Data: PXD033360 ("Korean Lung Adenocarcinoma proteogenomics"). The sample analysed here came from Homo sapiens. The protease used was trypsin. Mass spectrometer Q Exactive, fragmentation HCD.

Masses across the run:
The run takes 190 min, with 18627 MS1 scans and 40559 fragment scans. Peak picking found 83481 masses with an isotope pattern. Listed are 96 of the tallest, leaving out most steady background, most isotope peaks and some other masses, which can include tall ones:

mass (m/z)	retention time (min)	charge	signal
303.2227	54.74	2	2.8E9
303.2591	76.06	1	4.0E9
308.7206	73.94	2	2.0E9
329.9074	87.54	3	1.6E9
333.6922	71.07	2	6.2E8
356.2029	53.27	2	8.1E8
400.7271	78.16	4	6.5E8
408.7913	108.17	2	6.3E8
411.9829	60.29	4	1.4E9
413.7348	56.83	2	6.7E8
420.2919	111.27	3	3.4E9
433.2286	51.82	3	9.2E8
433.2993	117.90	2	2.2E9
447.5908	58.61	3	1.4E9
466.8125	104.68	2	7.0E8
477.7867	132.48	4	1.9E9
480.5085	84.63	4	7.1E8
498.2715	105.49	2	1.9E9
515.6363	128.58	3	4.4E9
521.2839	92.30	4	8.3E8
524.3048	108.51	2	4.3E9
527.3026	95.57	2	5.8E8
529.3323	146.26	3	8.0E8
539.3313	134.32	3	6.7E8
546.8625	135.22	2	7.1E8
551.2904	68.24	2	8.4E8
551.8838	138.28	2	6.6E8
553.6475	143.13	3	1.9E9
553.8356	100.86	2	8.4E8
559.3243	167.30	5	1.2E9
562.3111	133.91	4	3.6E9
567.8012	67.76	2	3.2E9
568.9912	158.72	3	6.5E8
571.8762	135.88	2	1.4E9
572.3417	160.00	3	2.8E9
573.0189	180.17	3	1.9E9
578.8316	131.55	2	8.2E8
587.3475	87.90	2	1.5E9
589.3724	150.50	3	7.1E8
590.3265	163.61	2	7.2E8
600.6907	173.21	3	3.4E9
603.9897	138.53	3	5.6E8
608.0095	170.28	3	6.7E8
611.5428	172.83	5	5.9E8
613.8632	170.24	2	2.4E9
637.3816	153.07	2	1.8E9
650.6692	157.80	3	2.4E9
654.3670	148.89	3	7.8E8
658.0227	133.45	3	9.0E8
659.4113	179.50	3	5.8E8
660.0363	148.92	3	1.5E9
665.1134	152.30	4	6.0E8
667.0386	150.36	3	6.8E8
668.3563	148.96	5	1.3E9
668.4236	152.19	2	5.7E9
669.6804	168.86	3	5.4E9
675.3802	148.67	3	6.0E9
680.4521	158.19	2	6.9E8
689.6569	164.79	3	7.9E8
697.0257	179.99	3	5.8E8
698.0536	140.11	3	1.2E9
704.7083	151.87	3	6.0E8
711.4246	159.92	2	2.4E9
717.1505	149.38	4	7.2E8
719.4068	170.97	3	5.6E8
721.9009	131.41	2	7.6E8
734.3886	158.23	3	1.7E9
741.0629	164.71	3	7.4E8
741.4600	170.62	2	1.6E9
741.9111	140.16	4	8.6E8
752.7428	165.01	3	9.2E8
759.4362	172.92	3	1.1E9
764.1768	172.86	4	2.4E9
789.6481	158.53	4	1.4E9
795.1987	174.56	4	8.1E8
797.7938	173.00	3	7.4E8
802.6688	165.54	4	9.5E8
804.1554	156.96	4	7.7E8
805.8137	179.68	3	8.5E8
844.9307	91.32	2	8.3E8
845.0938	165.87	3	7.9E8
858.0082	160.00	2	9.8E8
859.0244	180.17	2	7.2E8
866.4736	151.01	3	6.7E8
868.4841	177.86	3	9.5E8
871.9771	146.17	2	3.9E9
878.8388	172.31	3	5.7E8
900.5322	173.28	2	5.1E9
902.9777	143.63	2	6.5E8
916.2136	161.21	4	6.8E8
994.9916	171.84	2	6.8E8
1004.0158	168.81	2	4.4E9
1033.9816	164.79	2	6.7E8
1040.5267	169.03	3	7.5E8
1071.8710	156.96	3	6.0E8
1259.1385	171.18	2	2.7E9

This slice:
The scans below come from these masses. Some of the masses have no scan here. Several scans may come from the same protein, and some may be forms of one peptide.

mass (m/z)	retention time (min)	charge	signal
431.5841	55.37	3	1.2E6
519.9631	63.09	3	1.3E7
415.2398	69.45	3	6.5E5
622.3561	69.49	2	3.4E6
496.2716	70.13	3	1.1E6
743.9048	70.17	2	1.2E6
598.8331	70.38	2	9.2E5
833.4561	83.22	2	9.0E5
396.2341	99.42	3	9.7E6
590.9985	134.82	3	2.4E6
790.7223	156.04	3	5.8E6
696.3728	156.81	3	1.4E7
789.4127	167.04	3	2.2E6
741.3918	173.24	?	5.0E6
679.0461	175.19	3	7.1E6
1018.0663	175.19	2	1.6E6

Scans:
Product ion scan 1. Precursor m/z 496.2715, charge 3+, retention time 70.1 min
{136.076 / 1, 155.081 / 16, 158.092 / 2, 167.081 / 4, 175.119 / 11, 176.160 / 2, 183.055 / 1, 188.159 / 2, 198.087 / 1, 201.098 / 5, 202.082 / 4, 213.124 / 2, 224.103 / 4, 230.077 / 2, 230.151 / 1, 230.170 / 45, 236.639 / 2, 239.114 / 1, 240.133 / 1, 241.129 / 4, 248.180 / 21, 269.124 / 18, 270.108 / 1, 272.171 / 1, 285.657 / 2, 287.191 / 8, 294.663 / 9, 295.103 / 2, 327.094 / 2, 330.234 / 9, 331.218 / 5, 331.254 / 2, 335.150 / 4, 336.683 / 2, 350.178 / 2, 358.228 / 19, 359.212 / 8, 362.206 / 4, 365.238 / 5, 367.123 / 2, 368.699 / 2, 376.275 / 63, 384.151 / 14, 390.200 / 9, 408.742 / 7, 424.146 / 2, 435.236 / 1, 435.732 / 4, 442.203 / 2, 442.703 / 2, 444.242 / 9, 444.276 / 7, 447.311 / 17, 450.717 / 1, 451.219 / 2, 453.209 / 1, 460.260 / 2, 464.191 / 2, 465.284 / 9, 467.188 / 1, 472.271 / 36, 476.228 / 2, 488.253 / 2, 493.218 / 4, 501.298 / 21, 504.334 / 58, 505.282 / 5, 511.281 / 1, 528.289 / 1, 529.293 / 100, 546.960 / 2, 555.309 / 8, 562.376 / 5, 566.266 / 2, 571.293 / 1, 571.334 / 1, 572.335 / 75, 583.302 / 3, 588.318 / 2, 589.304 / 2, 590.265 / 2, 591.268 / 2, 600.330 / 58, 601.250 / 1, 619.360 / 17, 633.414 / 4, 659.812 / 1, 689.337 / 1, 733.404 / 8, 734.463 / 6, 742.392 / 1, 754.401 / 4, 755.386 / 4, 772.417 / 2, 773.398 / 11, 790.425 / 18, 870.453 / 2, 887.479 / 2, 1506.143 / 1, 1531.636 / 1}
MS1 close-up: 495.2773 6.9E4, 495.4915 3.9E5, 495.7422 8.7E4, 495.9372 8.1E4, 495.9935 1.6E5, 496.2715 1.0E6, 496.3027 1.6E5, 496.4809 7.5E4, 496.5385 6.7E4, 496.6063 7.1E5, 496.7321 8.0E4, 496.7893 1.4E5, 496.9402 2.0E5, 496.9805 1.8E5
Best match: [+229.1629]-GANGAPGNDGAK[+229.1629]
Estimated probability: 99%
Protein: Collagen alpha-1(I) chain (COL1A1, P02452)
Peak identities: 155.08 = int(PG), 202.08 = int(ND-CO), 230.08 = int(ND), 230.17 = tag ion, 269.12 = int(PGN), 287.19 = b1, 330.23 = a2, 358.23 = b2, 376.28 = y1, 384.15 = int(PGND), 435.24 = y7-H2O++, 435.73 = y7-NH3++, 444.24 = y7++, 444.28 = a3, 447.31 = y2, 472.27 = b3, 501.30 = a4, 504.33 = y3, 511.28 = b4-H2O, 529.29 = b4, 572.34 = a5, 583.30 = b5-NH3, 600.33 = b5, 619.36 = y4, 733.40 = y5, 754.40 = b7, 772.42 = y6-H2O, 773.40 = y6-NH3, 790.43 = y6, 870.45 = y7-NH3, 887.48 = y7

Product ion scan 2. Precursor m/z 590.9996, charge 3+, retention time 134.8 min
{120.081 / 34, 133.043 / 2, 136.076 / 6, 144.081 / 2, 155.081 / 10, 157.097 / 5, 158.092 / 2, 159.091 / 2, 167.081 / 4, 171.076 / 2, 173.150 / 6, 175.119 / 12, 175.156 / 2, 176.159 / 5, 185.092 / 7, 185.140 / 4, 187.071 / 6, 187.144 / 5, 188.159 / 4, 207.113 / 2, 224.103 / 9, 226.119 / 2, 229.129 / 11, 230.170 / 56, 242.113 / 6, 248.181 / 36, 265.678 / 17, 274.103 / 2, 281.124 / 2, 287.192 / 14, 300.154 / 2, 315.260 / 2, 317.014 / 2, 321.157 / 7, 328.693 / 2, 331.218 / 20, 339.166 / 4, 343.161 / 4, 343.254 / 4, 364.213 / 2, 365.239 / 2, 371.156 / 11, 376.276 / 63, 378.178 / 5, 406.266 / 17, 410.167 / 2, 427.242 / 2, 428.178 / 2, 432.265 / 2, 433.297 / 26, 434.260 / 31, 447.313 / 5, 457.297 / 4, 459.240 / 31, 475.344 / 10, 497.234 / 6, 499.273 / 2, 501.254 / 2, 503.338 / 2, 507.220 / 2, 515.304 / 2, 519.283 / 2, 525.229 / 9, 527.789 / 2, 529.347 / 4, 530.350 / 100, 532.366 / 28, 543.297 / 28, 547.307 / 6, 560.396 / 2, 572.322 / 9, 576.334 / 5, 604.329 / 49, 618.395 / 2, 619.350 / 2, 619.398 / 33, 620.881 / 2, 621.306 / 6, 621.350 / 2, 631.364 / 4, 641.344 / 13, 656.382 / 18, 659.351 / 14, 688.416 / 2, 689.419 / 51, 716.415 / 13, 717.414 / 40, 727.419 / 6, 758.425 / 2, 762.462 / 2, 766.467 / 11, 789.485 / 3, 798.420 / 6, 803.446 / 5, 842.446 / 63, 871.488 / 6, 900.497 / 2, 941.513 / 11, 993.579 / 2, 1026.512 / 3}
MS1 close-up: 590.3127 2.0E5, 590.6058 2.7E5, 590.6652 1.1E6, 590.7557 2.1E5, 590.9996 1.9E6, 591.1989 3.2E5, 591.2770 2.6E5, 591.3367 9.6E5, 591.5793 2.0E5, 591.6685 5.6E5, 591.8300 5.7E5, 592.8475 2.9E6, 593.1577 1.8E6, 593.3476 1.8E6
Best match: [+229.1629]-GFP[+15.9949]GLPGPSGEPGK[+229.1629]
Estimated probability: 90%
Protein: Collagen alpha-1(I) chain (COL1A1, P02452) (or a close relative)
Peak identities: 120.08 = imm. F, 224.10 = int(GPS-H2O), 230.17 = tag ion, 242.11 = int(GPS), 265.68 = y3++, 274.10 = int(SGE), 287.19 = b1, 339.17 = int(PGPS), 371.16 = int(PSGE), 376.28 = y1, 406.27 = a2, 433.30 = y2, 434.26 = b2, 525.23 = int(PGPSGE), 527.79 = y9++, 530.35 = y3, 547.31 = b3, 576.33 = a4, 604.33 = b4, 689.42 = a5, 716.42 = y5, 717.41 = b5, 803.45 = y6, 871.49 = b7, 900.50 = y7

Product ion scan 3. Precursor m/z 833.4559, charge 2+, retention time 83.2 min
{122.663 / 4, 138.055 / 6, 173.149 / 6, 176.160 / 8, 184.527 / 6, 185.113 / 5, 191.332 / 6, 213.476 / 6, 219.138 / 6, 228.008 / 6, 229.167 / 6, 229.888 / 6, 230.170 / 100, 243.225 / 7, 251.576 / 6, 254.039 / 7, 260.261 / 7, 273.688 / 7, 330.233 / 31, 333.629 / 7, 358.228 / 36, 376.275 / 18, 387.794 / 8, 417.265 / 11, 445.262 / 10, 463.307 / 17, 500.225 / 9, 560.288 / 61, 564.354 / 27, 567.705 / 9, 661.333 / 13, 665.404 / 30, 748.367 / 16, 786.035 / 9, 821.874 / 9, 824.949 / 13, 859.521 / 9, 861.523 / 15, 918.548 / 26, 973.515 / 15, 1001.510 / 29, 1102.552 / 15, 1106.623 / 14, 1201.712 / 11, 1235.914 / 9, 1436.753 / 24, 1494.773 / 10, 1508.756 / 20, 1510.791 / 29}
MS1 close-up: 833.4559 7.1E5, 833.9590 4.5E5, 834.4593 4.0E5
Best match: [+229.1629]-QSDTSGPVTTSK[+229.1629]
Estimated probability: 99%
Protein: Huntingtin (HTT, P42858)
Peak identities: 230.17 = tag ion, 330.23 = a1, 358.23 = b1, 376.28 = y1, 417.27 = a2, 445.26 = b2, 463.31 = y2, 560.29 = b3, 564.35 = y3, 661.33 = b4, 665.40 = y4, 748.37 = b5, 824.95 = precursor-NH3++, 861.52 = y6, 918.55 = y7, 973.52 = a8, 1001.51 = b8, 1102.55 = b9, 1106.62 = y9

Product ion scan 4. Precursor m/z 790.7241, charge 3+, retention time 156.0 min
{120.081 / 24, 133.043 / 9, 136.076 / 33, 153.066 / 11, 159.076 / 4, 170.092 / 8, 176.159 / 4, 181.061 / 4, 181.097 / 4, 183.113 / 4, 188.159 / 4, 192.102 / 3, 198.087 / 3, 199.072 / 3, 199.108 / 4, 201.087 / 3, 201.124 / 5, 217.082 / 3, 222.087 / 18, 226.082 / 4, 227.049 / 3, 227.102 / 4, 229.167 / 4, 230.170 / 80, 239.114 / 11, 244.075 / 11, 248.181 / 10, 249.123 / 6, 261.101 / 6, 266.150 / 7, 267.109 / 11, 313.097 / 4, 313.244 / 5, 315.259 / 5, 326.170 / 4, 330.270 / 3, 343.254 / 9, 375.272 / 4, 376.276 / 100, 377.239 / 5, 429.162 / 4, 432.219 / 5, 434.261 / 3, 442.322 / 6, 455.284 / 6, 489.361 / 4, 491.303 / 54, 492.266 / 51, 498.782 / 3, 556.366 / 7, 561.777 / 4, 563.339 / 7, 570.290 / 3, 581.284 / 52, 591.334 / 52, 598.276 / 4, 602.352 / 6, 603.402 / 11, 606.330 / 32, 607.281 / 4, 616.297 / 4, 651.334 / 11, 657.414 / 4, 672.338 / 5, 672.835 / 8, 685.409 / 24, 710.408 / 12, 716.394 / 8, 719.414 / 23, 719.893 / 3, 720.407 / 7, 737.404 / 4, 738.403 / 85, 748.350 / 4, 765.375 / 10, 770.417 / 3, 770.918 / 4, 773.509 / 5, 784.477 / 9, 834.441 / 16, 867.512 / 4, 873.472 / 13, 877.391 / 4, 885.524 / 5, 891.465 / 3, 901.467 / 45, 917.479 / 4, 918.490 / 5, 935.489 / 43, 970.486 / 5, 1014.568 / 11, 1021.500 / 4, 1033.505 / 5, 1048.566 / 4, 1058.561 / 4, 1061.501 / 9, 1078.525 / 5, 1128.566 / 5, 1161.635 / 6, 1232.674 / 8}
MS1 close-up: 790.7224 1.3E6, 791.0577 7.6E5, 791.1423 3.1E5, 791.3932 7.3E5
Best match: [+229.1629]-FDVFYC[+57.0215]M[+15.9949]NITDIDDK[+229.1629]
Estimated probability: 90%
Protein: Cysteine--tRNA ligase, cytoplasmic (CARS1, P49589)
Peak identities: 120.08 = imm. F, 133.04 = imm. C(cam), 136.08 = imm. Y, 199.07 = int(TD-H2O), 217.08 = int(TD), 230.17 = tag ion, 376.28 = y1, 377.24 = b1, 491.30 = y2, 492.27 = b2, 563.34 = a3, 591.33 = b3, 606.33 = y3, 710.41 = a4, 719.41 = y4, 738.40 = b4, 834.44 = y5, 873.47 = a5, 901.47 = b5, 917.48 = y6-H2O, 935.49 = y6, 1033.51 = a6, 1048.57 = y7, 1061.50 = b6

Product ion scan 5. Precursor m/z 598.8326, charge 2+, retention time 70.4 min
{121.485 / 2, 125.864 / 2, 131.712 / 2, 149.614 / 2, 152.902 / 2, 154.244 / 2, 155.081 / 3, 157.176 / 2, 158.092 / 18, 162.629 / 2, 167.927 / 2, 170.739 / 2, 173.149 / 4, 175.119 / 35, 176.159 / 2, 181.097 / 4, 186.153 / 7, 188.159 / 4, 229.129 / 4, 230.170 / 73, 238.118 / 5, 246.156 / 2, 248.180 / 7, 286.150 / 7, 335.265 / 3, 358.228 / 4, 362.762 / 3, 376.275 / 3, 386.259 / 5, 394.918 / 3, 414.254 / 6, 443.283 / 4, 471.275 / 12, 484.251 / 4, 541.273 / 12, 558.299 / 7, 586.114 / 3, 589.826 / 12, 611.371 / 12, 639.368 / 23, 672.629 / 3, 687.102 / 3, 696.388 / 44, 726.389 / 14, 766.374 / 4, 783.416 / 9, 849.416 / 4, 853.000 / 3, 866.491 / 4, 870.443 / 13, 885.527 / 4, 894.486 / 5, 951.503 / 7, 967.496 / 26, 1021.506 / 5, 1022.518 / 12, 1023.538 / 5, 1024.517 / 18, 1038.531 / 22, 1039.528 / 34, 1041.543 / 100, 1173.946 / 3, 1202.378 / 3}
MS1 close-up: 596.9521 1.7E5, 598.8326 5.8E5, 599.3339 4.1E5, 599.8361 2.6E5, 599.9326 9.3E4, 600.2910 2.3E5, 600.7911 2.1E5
Best match: [+229.1629]-PSGPAGPTGAR
Estimated probability: 99%
Protein: Collagen alpha-1(I) chain (COL1A1, P02452)
Peak identities: 158.09 = y1-NH3, 175.12 = y1, 229.13 = y2-NH3, 230.17 = tag ion, 246.16 = y2, 286.15 = y3-NH3, 386.26 = a2, 414.25 = b2, 443.28 = a3, 471.28 = b3, 484.25 = y5-NH3, 541.27 = y6-NH3, 558.30 = y6, 589.83 = precursor-H2O++, 611.37 = a5, 639.37 = b5, 696.39 = b6, 726.39 = y8, 783.42 = y9, 866.49 = a8, 870.44 = y10, 894.49 = b8, 951.50 = b9

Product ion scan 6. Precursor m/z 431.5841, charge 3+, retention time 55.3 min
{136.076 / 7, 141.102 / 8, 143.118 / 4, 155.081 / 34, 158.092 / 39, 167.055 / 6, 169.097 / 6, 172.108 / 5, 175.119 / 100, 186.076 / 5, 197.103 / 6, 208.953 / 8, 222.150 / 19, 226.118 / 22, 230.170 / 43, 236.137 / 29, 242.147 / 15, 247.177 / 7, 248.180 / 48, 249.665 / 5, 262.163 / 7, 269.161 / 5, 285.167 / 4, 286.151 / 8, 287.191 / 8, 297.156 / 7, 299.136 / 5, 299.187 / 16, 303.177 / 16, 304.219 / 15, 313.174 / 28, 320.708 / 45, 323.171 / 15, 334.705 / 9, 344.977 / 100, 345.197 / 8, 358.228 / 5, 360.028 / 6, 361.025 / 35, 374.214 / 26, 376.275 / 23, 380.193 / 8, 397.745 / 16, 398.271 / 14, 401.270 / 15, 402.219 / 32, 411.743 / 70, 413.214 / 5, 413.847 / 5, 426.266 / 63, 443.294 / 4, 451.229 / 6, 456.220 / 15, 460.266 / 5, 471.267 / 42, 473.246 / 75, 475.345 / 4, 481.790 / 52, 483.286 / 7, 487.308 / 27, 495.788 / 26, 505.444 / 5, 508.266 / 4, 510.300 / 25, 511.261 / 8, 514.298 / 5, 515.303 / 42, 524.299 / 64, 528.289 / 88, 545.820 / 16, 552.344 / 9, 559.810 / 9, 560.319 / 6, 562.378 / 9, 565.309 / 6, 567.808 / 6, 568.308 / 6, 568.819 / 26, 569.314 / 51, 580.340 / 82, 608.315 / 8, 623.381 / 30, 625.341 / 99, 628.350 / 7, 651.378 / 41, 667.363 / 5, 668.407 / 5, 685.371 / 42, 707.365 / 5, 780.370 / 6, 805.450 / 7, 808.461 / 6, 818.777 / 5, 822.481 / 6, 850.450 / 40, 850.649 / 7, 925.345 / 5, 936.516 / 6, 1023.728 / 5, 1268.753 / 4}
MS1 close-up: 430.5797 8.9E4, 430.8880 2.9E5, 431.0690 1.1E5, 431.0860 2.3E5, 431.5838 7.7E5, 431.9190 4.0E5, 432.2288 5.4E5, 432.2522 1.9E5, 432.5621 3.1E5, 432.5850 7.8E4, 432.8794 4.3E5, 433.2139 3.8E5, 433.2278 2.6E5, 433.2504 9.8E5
Best match: [+229.1629]-GRPGAPGPAGAR
Estimated probability: 99%
Protein: Collagen alpha-1(I) chain (COL1A1, P02452)
Peak identities: 141.10 = int(AP-CO), 155.08 = int(PG), 158.09 = y1-NH3, 169.10 = int(AP), 175.12 = y1, 222.15 = b2++, 226.12 = int(PGA), 230.17 = tag ion, 236.14 = y5++, 262.16 = b3-NH3++, 285.17 = y3-H2O, 286.15 = y3-NH3, 287.19 = b1, 297.16 = int(PAGA), 299.19 = b4++, 303.18 = y3, 313.17 = y7++, 323.17 = int(PGAP), 334.71 = b5++, 374.21 = y4, 380.19 = int(PGAPG), 411.74 = b7++, 426.27 = b2-NH3, 443.29 = b2, 451.23 = int(PGPAGA), 460.27 = b8++, 471.27 = y5, 495.79 = b9++, 511.26 = y6-NH3, 524.30 = b10++, 528.29 = y6, 580.34 = b4-NH3, 608.32 = y7-NH3, 625.34 = y7, 651.38 = b5-NH3, 668.41 = b5, 805.45 = b7-NH3, 822.48 = b7, 850.45 = y10

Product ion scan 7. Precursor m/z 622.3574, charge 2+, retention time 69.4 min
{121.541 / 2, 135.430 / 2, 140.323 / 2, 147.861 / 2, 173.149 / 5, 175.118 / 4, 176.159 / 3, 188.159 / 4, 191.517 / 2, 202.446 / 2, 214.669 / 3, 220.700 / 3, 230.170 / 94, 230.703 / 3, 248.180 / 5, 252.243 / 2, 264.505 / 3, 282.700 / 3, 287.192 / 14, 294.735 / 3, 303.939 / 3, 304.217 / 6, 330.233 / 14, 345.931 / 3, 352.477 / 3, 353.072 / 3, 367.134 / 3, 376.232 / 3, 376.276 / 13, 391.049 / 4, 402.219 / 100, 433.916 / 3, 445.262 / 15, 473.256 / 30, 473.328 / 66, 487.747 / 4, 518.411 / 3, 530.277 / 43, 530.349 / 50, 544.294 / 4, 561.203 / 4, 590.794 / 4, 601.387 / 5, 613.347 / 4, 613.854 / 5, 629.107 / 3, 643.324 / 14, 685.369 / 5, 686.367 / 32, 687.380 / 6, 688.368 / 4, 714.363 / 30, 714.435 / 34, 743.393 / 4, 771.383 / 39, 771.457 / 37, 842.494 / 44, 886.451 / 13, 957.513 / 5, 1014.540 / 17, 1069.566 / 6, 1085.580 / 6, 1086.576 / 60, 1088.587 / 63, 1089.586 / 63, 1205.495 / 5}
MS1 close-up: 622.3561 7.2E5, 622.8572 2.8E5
Best match: [+229.1629]-GDAGP[+15.9949]AGPK[+229.1629]
Estimated probability: 90%
Protein: Collagen alpha-1(I) chain (COL1A1, P02452)
Peak identities: 230.17 = tag ion, 287.19 = b1, 376.28 = y1, 402.22 = b2, 445.26 = a3, 473.26 = b3, 473.33 = y2, 530.28 = b4, 530.35 = y3, 601.39 = y4, 613.35 = precursor-H2O++, 613.85 = precursor-H2O++ isotope, 643.32 = b5, 686.37 = a6, 714.36 = b6, 714.44 = y5, 743.39 = a7, 771.38 = b7, 771.46 = y6, 842.49 = y7, 957.51 = y8

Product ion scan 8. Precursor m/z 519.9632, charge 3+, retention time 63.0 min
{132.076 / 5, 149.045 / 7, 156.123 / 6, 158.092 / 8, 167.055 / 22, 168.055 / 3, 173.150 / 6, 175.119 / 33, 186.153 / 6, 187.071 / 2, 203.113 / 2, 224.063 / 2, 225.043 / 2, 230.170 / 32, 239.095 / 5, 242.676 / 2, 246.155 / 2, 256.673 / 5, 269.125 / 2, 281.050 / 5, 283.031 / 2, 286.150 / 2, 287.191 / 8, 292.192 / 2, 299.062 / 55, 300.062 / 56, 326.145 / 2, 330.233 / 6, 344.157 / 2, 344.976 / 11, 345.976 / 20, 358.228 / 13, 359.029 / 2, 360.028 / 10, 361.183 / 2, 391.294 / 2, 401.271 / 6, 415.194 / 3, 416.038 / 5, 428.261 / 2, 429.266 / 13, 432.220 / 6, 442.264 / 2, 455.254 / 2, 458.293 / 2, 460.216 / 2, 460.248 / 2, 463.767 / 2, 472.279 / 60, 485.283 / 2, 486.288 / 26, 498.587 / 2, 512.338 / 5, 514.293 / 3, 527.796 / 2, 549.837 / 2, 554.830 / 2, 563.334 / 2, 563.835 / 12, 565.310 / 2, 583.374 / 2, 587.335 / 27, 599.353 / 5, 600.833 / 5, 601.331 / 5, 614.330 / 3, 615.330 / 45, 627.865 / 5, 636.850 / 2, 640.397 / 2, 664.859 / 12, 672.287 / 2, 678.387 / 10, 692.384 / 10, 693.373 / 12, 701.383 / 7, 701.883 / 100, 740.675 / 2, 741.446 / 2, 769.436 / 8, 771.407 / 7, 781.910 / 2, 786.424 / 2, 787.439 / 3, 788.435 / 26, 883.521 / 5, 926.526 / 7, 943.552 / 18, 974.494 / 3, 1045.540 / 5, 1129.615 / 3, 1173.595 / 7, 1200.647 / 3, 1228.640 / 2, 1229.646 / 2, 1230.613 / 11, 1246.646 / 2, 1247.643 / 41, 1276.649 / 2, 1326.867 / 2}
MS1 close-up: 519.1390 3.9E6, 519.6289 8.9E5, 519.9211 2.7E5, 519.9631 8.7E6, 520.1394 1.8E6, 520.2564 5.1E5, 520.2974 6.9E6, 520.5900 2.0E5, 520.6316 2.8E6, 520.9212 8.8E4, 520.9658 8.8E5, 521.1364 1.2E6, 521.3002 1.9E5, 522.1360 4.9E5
Best match: [+229.1629]-GAAGEPGK[+229.1629]AGER
Estimated probability: 99%
Protein: Collagen alpha-1(I) chain (COL1A1, P02452)
Peak identities: 158.09 = y1-NH3, 175.12 = y1, 230.17 = tag ion, 286.15 = y2-H2O, 287.19 = b1, 330.23 = a2, 344.16 = y3-NH3, 358.23 = b2, 361.18 = y3, 401.27 = a3, 415.19 = y4-NH3, 429.27 = b3, 432.22 = y4, 458.29 = a4, 463.77 = y7-NH3++, 472.28 = y7++, 486.29 = b4, 512.34 = int(PGK[+229.1629]), 514.29 = precursor-NH3+++, 527.80 = y8-H2O++, 554.83 = b8-H2O++, 563.84 = b8++, 565.31 = y9++, 583.37 = int(PGK[+229.1629]A), 587.34 = a5, 599.35 = b9++, 600.83 = y10++, 601.33 = y10++ isotope, 615.33 = b5, 627.87 = b10++, 640.40 = int(PGK[+229.1629]AG), 692.38 = b11++, 769.44 = int(PGK[+229.1629]AGE), 926.53 = y7-NH3, 943.55 = y7, 1129.62 = y9, 1200.65 = y10

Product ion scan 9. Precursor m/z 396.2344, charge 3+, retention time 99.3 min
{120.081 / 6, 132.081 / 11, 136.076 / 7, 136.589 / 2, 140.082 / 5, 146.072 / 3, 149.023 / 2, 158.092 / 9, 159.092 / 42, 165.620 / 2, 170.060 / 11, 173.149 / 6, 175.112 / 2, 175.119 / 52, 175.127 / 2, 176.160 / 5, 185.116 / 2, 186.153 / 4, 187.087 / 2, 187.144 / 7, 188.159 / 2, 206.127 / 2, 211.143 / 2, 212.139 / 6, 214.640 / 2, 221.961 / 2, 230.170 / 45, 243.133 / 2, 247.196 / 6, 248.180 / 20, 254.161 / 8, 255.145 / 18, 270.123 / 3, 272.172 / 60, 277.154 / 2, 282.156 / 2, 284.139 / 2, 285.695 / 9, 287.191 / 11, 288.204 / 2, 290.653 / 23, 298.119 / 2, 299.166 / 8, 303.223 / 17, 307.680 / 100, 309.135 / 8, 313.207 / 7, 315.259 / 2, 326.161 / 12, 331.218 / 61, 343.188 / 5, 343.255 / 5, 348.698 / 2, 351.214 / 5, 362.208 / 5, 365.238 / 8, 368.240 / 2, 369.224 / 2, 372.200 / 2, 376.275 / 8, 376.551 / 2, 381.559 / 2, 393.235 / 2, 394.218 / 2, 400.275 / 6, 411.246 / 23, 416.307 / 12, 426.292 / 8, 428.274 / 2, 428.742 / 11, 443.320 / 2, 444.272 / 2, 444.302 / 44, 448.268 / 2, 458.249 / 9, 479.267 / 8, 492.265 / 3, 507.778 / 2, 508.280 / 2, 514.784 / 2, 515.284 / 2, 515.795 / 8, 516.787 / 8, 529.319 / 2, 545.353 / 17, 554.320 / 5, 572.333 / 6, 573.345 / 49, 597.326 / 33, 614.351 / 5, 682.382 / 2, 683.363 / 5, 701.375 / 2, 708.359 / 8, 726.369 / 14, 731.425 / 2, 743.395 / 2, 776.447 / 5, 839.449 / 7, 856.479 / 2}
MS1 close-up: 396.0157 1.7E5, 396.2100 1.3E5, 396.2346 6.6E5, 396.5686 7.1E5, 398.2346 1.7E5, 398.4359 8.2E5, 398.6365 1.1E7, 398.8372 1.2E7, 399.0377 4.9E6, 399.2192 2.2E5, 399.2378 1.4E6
Best match: [+229.1629]-TLEWRPR
Estimated probability: 99%
Protein: Endoglin (ENG, P17813)
Peak identities: 136.59 = y2++, 158.09 = y1-NH3, 159.09 = imm. W, 175.12 = y1, 206.13 = y3-NH3++, 214.64 = y3++, 230.17 = tag ion, 243.13 = int(LE), 254.16 = y2-H2O, 255.15 = y2-NH3, 272.17 = y2, 299.17 = y4-NH3++, 303.22 = a1, 307.68 = y4++, 331.22 = b1, 343.19 = int(WR), 372.20 = y5++, 411.25 = y3-NH3, 416.31 = a2, 426.29 = b2-H2O, 428.27 = y3, 428.74 = y6++, 444.30 = b2, 545.35 = a3, 573.35 = b3, 597.33 = y4-NH3, 614.35 = y4, 726.37 = y5-NH3, 743.40 = y5, 839.45 = y6-NH3, 856.48 = y6

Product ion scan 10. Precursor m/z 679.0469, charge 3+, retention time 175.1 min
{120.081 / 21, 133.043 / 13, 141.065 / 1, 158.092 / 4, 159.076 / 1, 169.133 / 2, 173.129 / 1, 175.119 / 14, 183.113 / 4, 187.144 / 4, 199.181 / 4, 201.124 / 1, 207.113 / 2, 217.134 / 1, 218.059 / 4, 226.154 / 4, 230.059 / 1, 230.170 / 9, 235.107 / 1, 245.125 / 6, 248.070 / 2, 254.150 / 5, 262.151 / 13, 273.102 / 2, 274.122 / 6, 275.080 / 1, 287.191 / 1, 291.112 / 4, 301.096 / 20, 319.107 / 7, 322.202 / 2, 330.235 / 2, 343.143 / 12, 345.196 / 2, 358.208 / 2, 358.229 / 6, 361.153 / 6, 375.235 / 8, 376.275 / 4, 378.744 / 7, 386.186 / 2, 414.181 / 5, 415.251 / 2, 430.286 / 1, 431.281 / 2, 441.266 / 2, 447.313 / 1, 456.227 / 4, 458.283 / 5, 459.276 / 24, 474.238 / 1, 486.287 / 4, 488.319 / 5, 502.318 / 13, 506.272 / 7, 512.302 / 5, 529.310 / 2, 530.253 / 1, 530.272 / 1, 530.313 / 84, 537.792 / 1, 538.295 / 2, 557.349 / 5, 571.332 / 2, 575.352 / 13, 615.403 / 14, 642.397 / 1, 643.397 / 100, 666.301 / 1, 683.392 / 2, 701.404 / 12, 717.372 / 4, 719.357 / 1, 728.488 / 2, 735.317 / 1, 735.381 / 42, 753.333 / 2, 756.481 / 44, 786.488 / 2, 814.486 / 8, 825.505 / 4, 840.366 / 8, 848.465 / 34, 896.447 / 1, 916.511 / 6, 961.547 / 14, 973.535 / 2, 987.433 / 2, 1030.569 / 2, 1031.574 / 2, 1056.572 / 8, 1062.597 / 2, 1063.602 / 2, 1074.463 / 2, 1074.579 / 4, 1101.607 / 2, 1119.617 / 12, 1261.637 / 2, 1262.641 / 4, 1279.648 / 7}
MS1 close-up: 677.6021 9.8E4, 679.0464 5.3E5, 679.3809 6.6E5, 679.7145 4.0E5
Best match: [+229.1629]-GATAILC[+57.0215]GTLIC[+57.0215]SILSR
Estimated probability: 99%
Protein: Huntingtin (HTT, P42858)
Peak identities: 133.04 = imm. C(cam), 141.07 = int(GT-H2O), 158.09 = y1-NH3, 159.08 = int(GT), 173.13 = int(SI-CO), 175.12 = y1, 183.11 = int(SI-H2O), 201.12 = int(SI), 218.06 = int(C[+57.0215]G), 230.06 = int(C[+57.0215]S-H2O), 230.17 = tag ion, 245.13 = y2-NH3, 248.07 = int(C[+57.0215]S), 262.15 = y2, 274.12 = int(LC[+57.0215]), 287.19 = b1, 301.10 = int(C[+57.0215]GT-H2O), 319.11 = int(C[+57.0215]GT), 330.24 = a2, 343.14 = int(IC[+57.0215]S-H2O), 358.21 = y3-NH3, 358.23 = b2, 361.15 = int(IC[+57.0215]S), 375.24 = y3, 431.28 = a3, 441.27 = b3-H2O, 459.28 = b3, 474.24 = int(LIC[+57.0215]S), 488.32 = y4, 502.32 = a4, 512.30 = b4-H2O, 530.31 = b4, 575.35 = y5, 615.40 = a5, 643.40 = b5, 717.37 = y6-H2O, 728.49 = a6, 735.38 = y6, 756.48 = b6, 848.47 = y7, 916.51 = b7, 961.55 = y8, 973.54 = b8, 1056.57 = b9-H2O, 1062.60 = y9, 1063.60 = y9 isotope, 1074.58 = b9, 1101.61 = y10-H2O, 1119.62 = y10, 1261.64 = y11-H2O, 1279.65 = y11

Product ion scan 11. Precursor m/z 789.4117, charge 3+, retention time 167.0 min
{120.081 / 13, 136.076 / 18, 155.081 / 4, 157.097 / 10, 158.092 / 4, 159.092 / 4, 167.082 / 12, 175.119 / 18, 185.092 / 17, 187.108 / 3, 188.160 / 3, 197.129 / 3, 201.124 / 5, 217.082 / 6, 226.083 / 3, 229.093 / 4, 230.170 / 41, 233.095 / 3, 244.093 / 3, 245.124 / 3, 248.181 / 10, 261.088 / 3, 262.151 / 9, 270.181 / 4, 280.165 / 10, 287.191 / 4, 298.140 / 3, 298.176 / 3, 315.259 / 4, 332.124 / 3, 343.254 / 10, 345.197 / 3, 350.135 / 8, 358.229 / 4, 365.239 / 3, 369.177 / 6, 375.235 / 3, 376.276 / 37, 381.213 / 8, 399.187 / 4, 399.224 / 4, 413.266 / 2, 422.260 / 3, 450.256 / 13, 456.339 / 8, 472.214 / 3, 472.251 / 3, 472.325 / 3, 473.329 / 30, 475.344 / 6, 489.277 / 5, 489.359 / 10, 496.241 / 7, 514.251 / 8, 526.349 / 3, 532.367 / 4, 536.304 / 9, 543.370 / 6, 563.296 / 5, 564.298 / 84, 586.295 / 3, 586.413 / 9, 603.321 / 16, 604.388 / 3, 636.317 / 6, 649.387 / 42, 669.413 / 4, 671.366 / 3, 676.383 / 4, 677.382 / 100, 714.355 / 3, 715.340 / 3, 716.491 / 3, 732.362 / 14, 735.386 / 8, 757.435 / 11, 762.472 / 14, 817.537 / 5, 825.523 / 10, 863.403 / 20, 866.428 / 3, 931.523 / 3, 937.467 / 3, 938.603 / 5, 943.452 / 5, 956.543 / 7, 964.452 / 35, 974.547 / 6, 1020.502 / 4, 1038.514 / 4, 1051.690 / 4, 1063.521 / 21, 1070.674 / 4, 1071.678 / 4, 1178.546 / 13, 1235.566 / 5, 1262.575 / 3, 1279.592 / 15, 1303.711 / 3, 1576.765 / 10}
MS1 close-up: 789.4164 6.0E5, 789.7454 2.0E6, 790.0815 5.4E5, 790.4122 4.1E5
Best match: [+229.1629]-GYNLLPSITDVTMENNLSR
Estimated probability: 99%
Protein: Huntingtin (HTT, P42858)
Peak identities: 136.08 = imm. Y, 157.10 = int(PS-CO), 158.09 = y1-NH3, 167.08 = int(PS-H2O), 175.12 = y1, 185.09 = int(PS), 201.12 = int(SI), 217.08 = int(TD), 226.08 = int(EN-H2O), 229.09 = int(NN), 230.17 = tag ion, 233.10 = int(TM), 244.09 = int(EN), 245.12 = y2-NH3, 261.09 = int(ME), 262.15 = y2, 280.17 = int(LPS-H2O), 287.19 = b1, 298.18 = int(LPS), 375.24 = y3, 399.22 = int(PSIT), 422.26 = a2, 450.26 = b2, 472.25 = y4-NH3, 489.28 = y4, 514.25 = int(PSITD), 536.30 = a3, 564.30 = b3, 586.30 = y5-NH3, 603.32 = y5, 649.39 = a4, 677.38 = b4, 714.36 = y6-H2O, 715.34 = y6-NH3, 732.36 = y6, 863.40 = y7, 956.54 = b7-H2O, 964.45 = y8, 974.55 = b7, 1063.52 = y9, 1178.55 = y10, 1262.58 = y11-NH3, 1279.59 = y11, 1303.71 = b10, 1576.77 = y14

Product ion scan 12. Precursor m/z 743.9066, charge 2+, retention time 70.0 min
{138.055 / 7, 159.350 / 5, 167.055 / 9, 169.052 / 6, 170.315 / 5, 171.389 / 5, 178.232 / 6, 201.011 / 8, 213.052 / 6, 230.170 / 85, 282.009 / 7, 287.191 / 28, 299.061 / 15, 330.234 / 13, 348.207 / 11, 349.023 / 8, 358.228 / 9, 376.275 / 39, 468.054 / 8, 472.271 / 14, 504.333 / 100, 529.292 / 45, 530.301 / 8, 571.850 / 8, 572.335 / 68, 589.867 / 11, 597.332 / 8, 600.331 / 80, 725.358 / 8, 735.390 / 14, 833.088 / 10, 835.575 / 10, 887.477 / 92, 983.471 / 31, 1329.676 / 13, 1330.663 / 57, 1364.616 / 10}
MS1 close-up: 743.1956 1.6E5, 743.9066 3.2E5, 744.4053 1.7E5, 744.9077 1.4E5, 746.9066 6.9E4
The same neutral mass as scan 1, in a different charge state and at about the same time. Shared peaks include scan 1's b1, b2, b3, b4, b5, y1, y3 and y7.
Best match: [+229.1629]-GANGAPGNDGAK[+229.1629]
Estimated probability: 99%
Protein: Collagen alpha-1(I) chain (COL1A1, P02452)
Peak identities: 230.17 = tag ion, 287.19 = b1, 330.23 = a2, 358.23 = b2, 376.28 = y1, 472.27 = b3, 504.33 = y3, 529.29 = b4, 572.34 = a5, 600.33 = b5, 735.39 = precursor-NH3++, 887.48 = y7, 983.47 = b9

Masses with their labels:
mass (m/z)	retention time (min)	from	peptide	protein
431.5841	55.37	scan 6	[+229.1629]-GRPGAPGPAGAR	COL1A1
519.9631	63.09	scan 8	[+229.1629]-GAAGEPGK[+229.1629]AGER	COL1A1
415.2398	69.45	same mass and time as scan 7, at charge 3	[+229.1629]-GDAGP[+15.9949]AGPK[+229.1629]	COL1A1
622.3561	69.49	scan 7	[+229.1629]-GDAGP[+15.9949]AGPK[+229.1629]	COL1A1
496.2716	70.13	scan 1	[+229.1629]-GANGAPGNDGAK[+229.1629]	COL1A1
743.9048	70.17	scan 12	[+229.1629]-GANGAPGNDGAK[+229.1629]	COL1A1
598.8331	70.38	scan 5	[+229.1629]-PSGPAGPTGAR	COL1A1
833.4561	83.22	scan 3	[+229.1629]-QSDTSGPVTTSK[+229.1629]	HTT
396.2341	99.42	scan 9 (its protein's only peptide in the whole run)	[+229.1629]-TLEWRPR	ENG (rests on one peptide)
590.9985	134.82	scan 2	[+229.1629]-GFP[+15.9949]GLPGPSGEPGK[+229.1629]	COL1A1 (or a close relative)
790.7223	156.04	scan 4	[+229.1629]-FDVFYC[+57.0215]M[+15.9949]NITDIDDK[+229.1629]	CARS1
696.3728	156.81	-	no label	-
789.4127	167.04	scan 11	[+229.1629]-GYNLLPSITDVTMENNLSR	HTT
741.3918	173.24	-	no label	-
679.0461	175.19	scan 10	[+229.1629]-GATAILC[+57.0215]GTLIC[+57.0215]SILSR	HTT
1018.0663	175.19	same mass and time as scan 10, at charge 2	[+229.1629]-GATAILC[+57.0215]GTLIC[+57.0215]SILSR	HTT

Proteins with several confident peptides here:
- Scans 1, 2, 5, 6, 7, 8 and 12: 6 peptides of Collagen alpha-1(I) chain (COL1A1, P02452). These scans cover residues 278-286, 311-322, 587-598, 698-709, 786-796 and 971-984 of its 1464 residues. 1 of the peptides could also come from a close relative.
- Scans 3, 10 and 11: 3 peptides of Huntingtin (HTT, P42858). These scans cover residues 766-782, 986-1004 and 1212-1223 of its 3142 residues.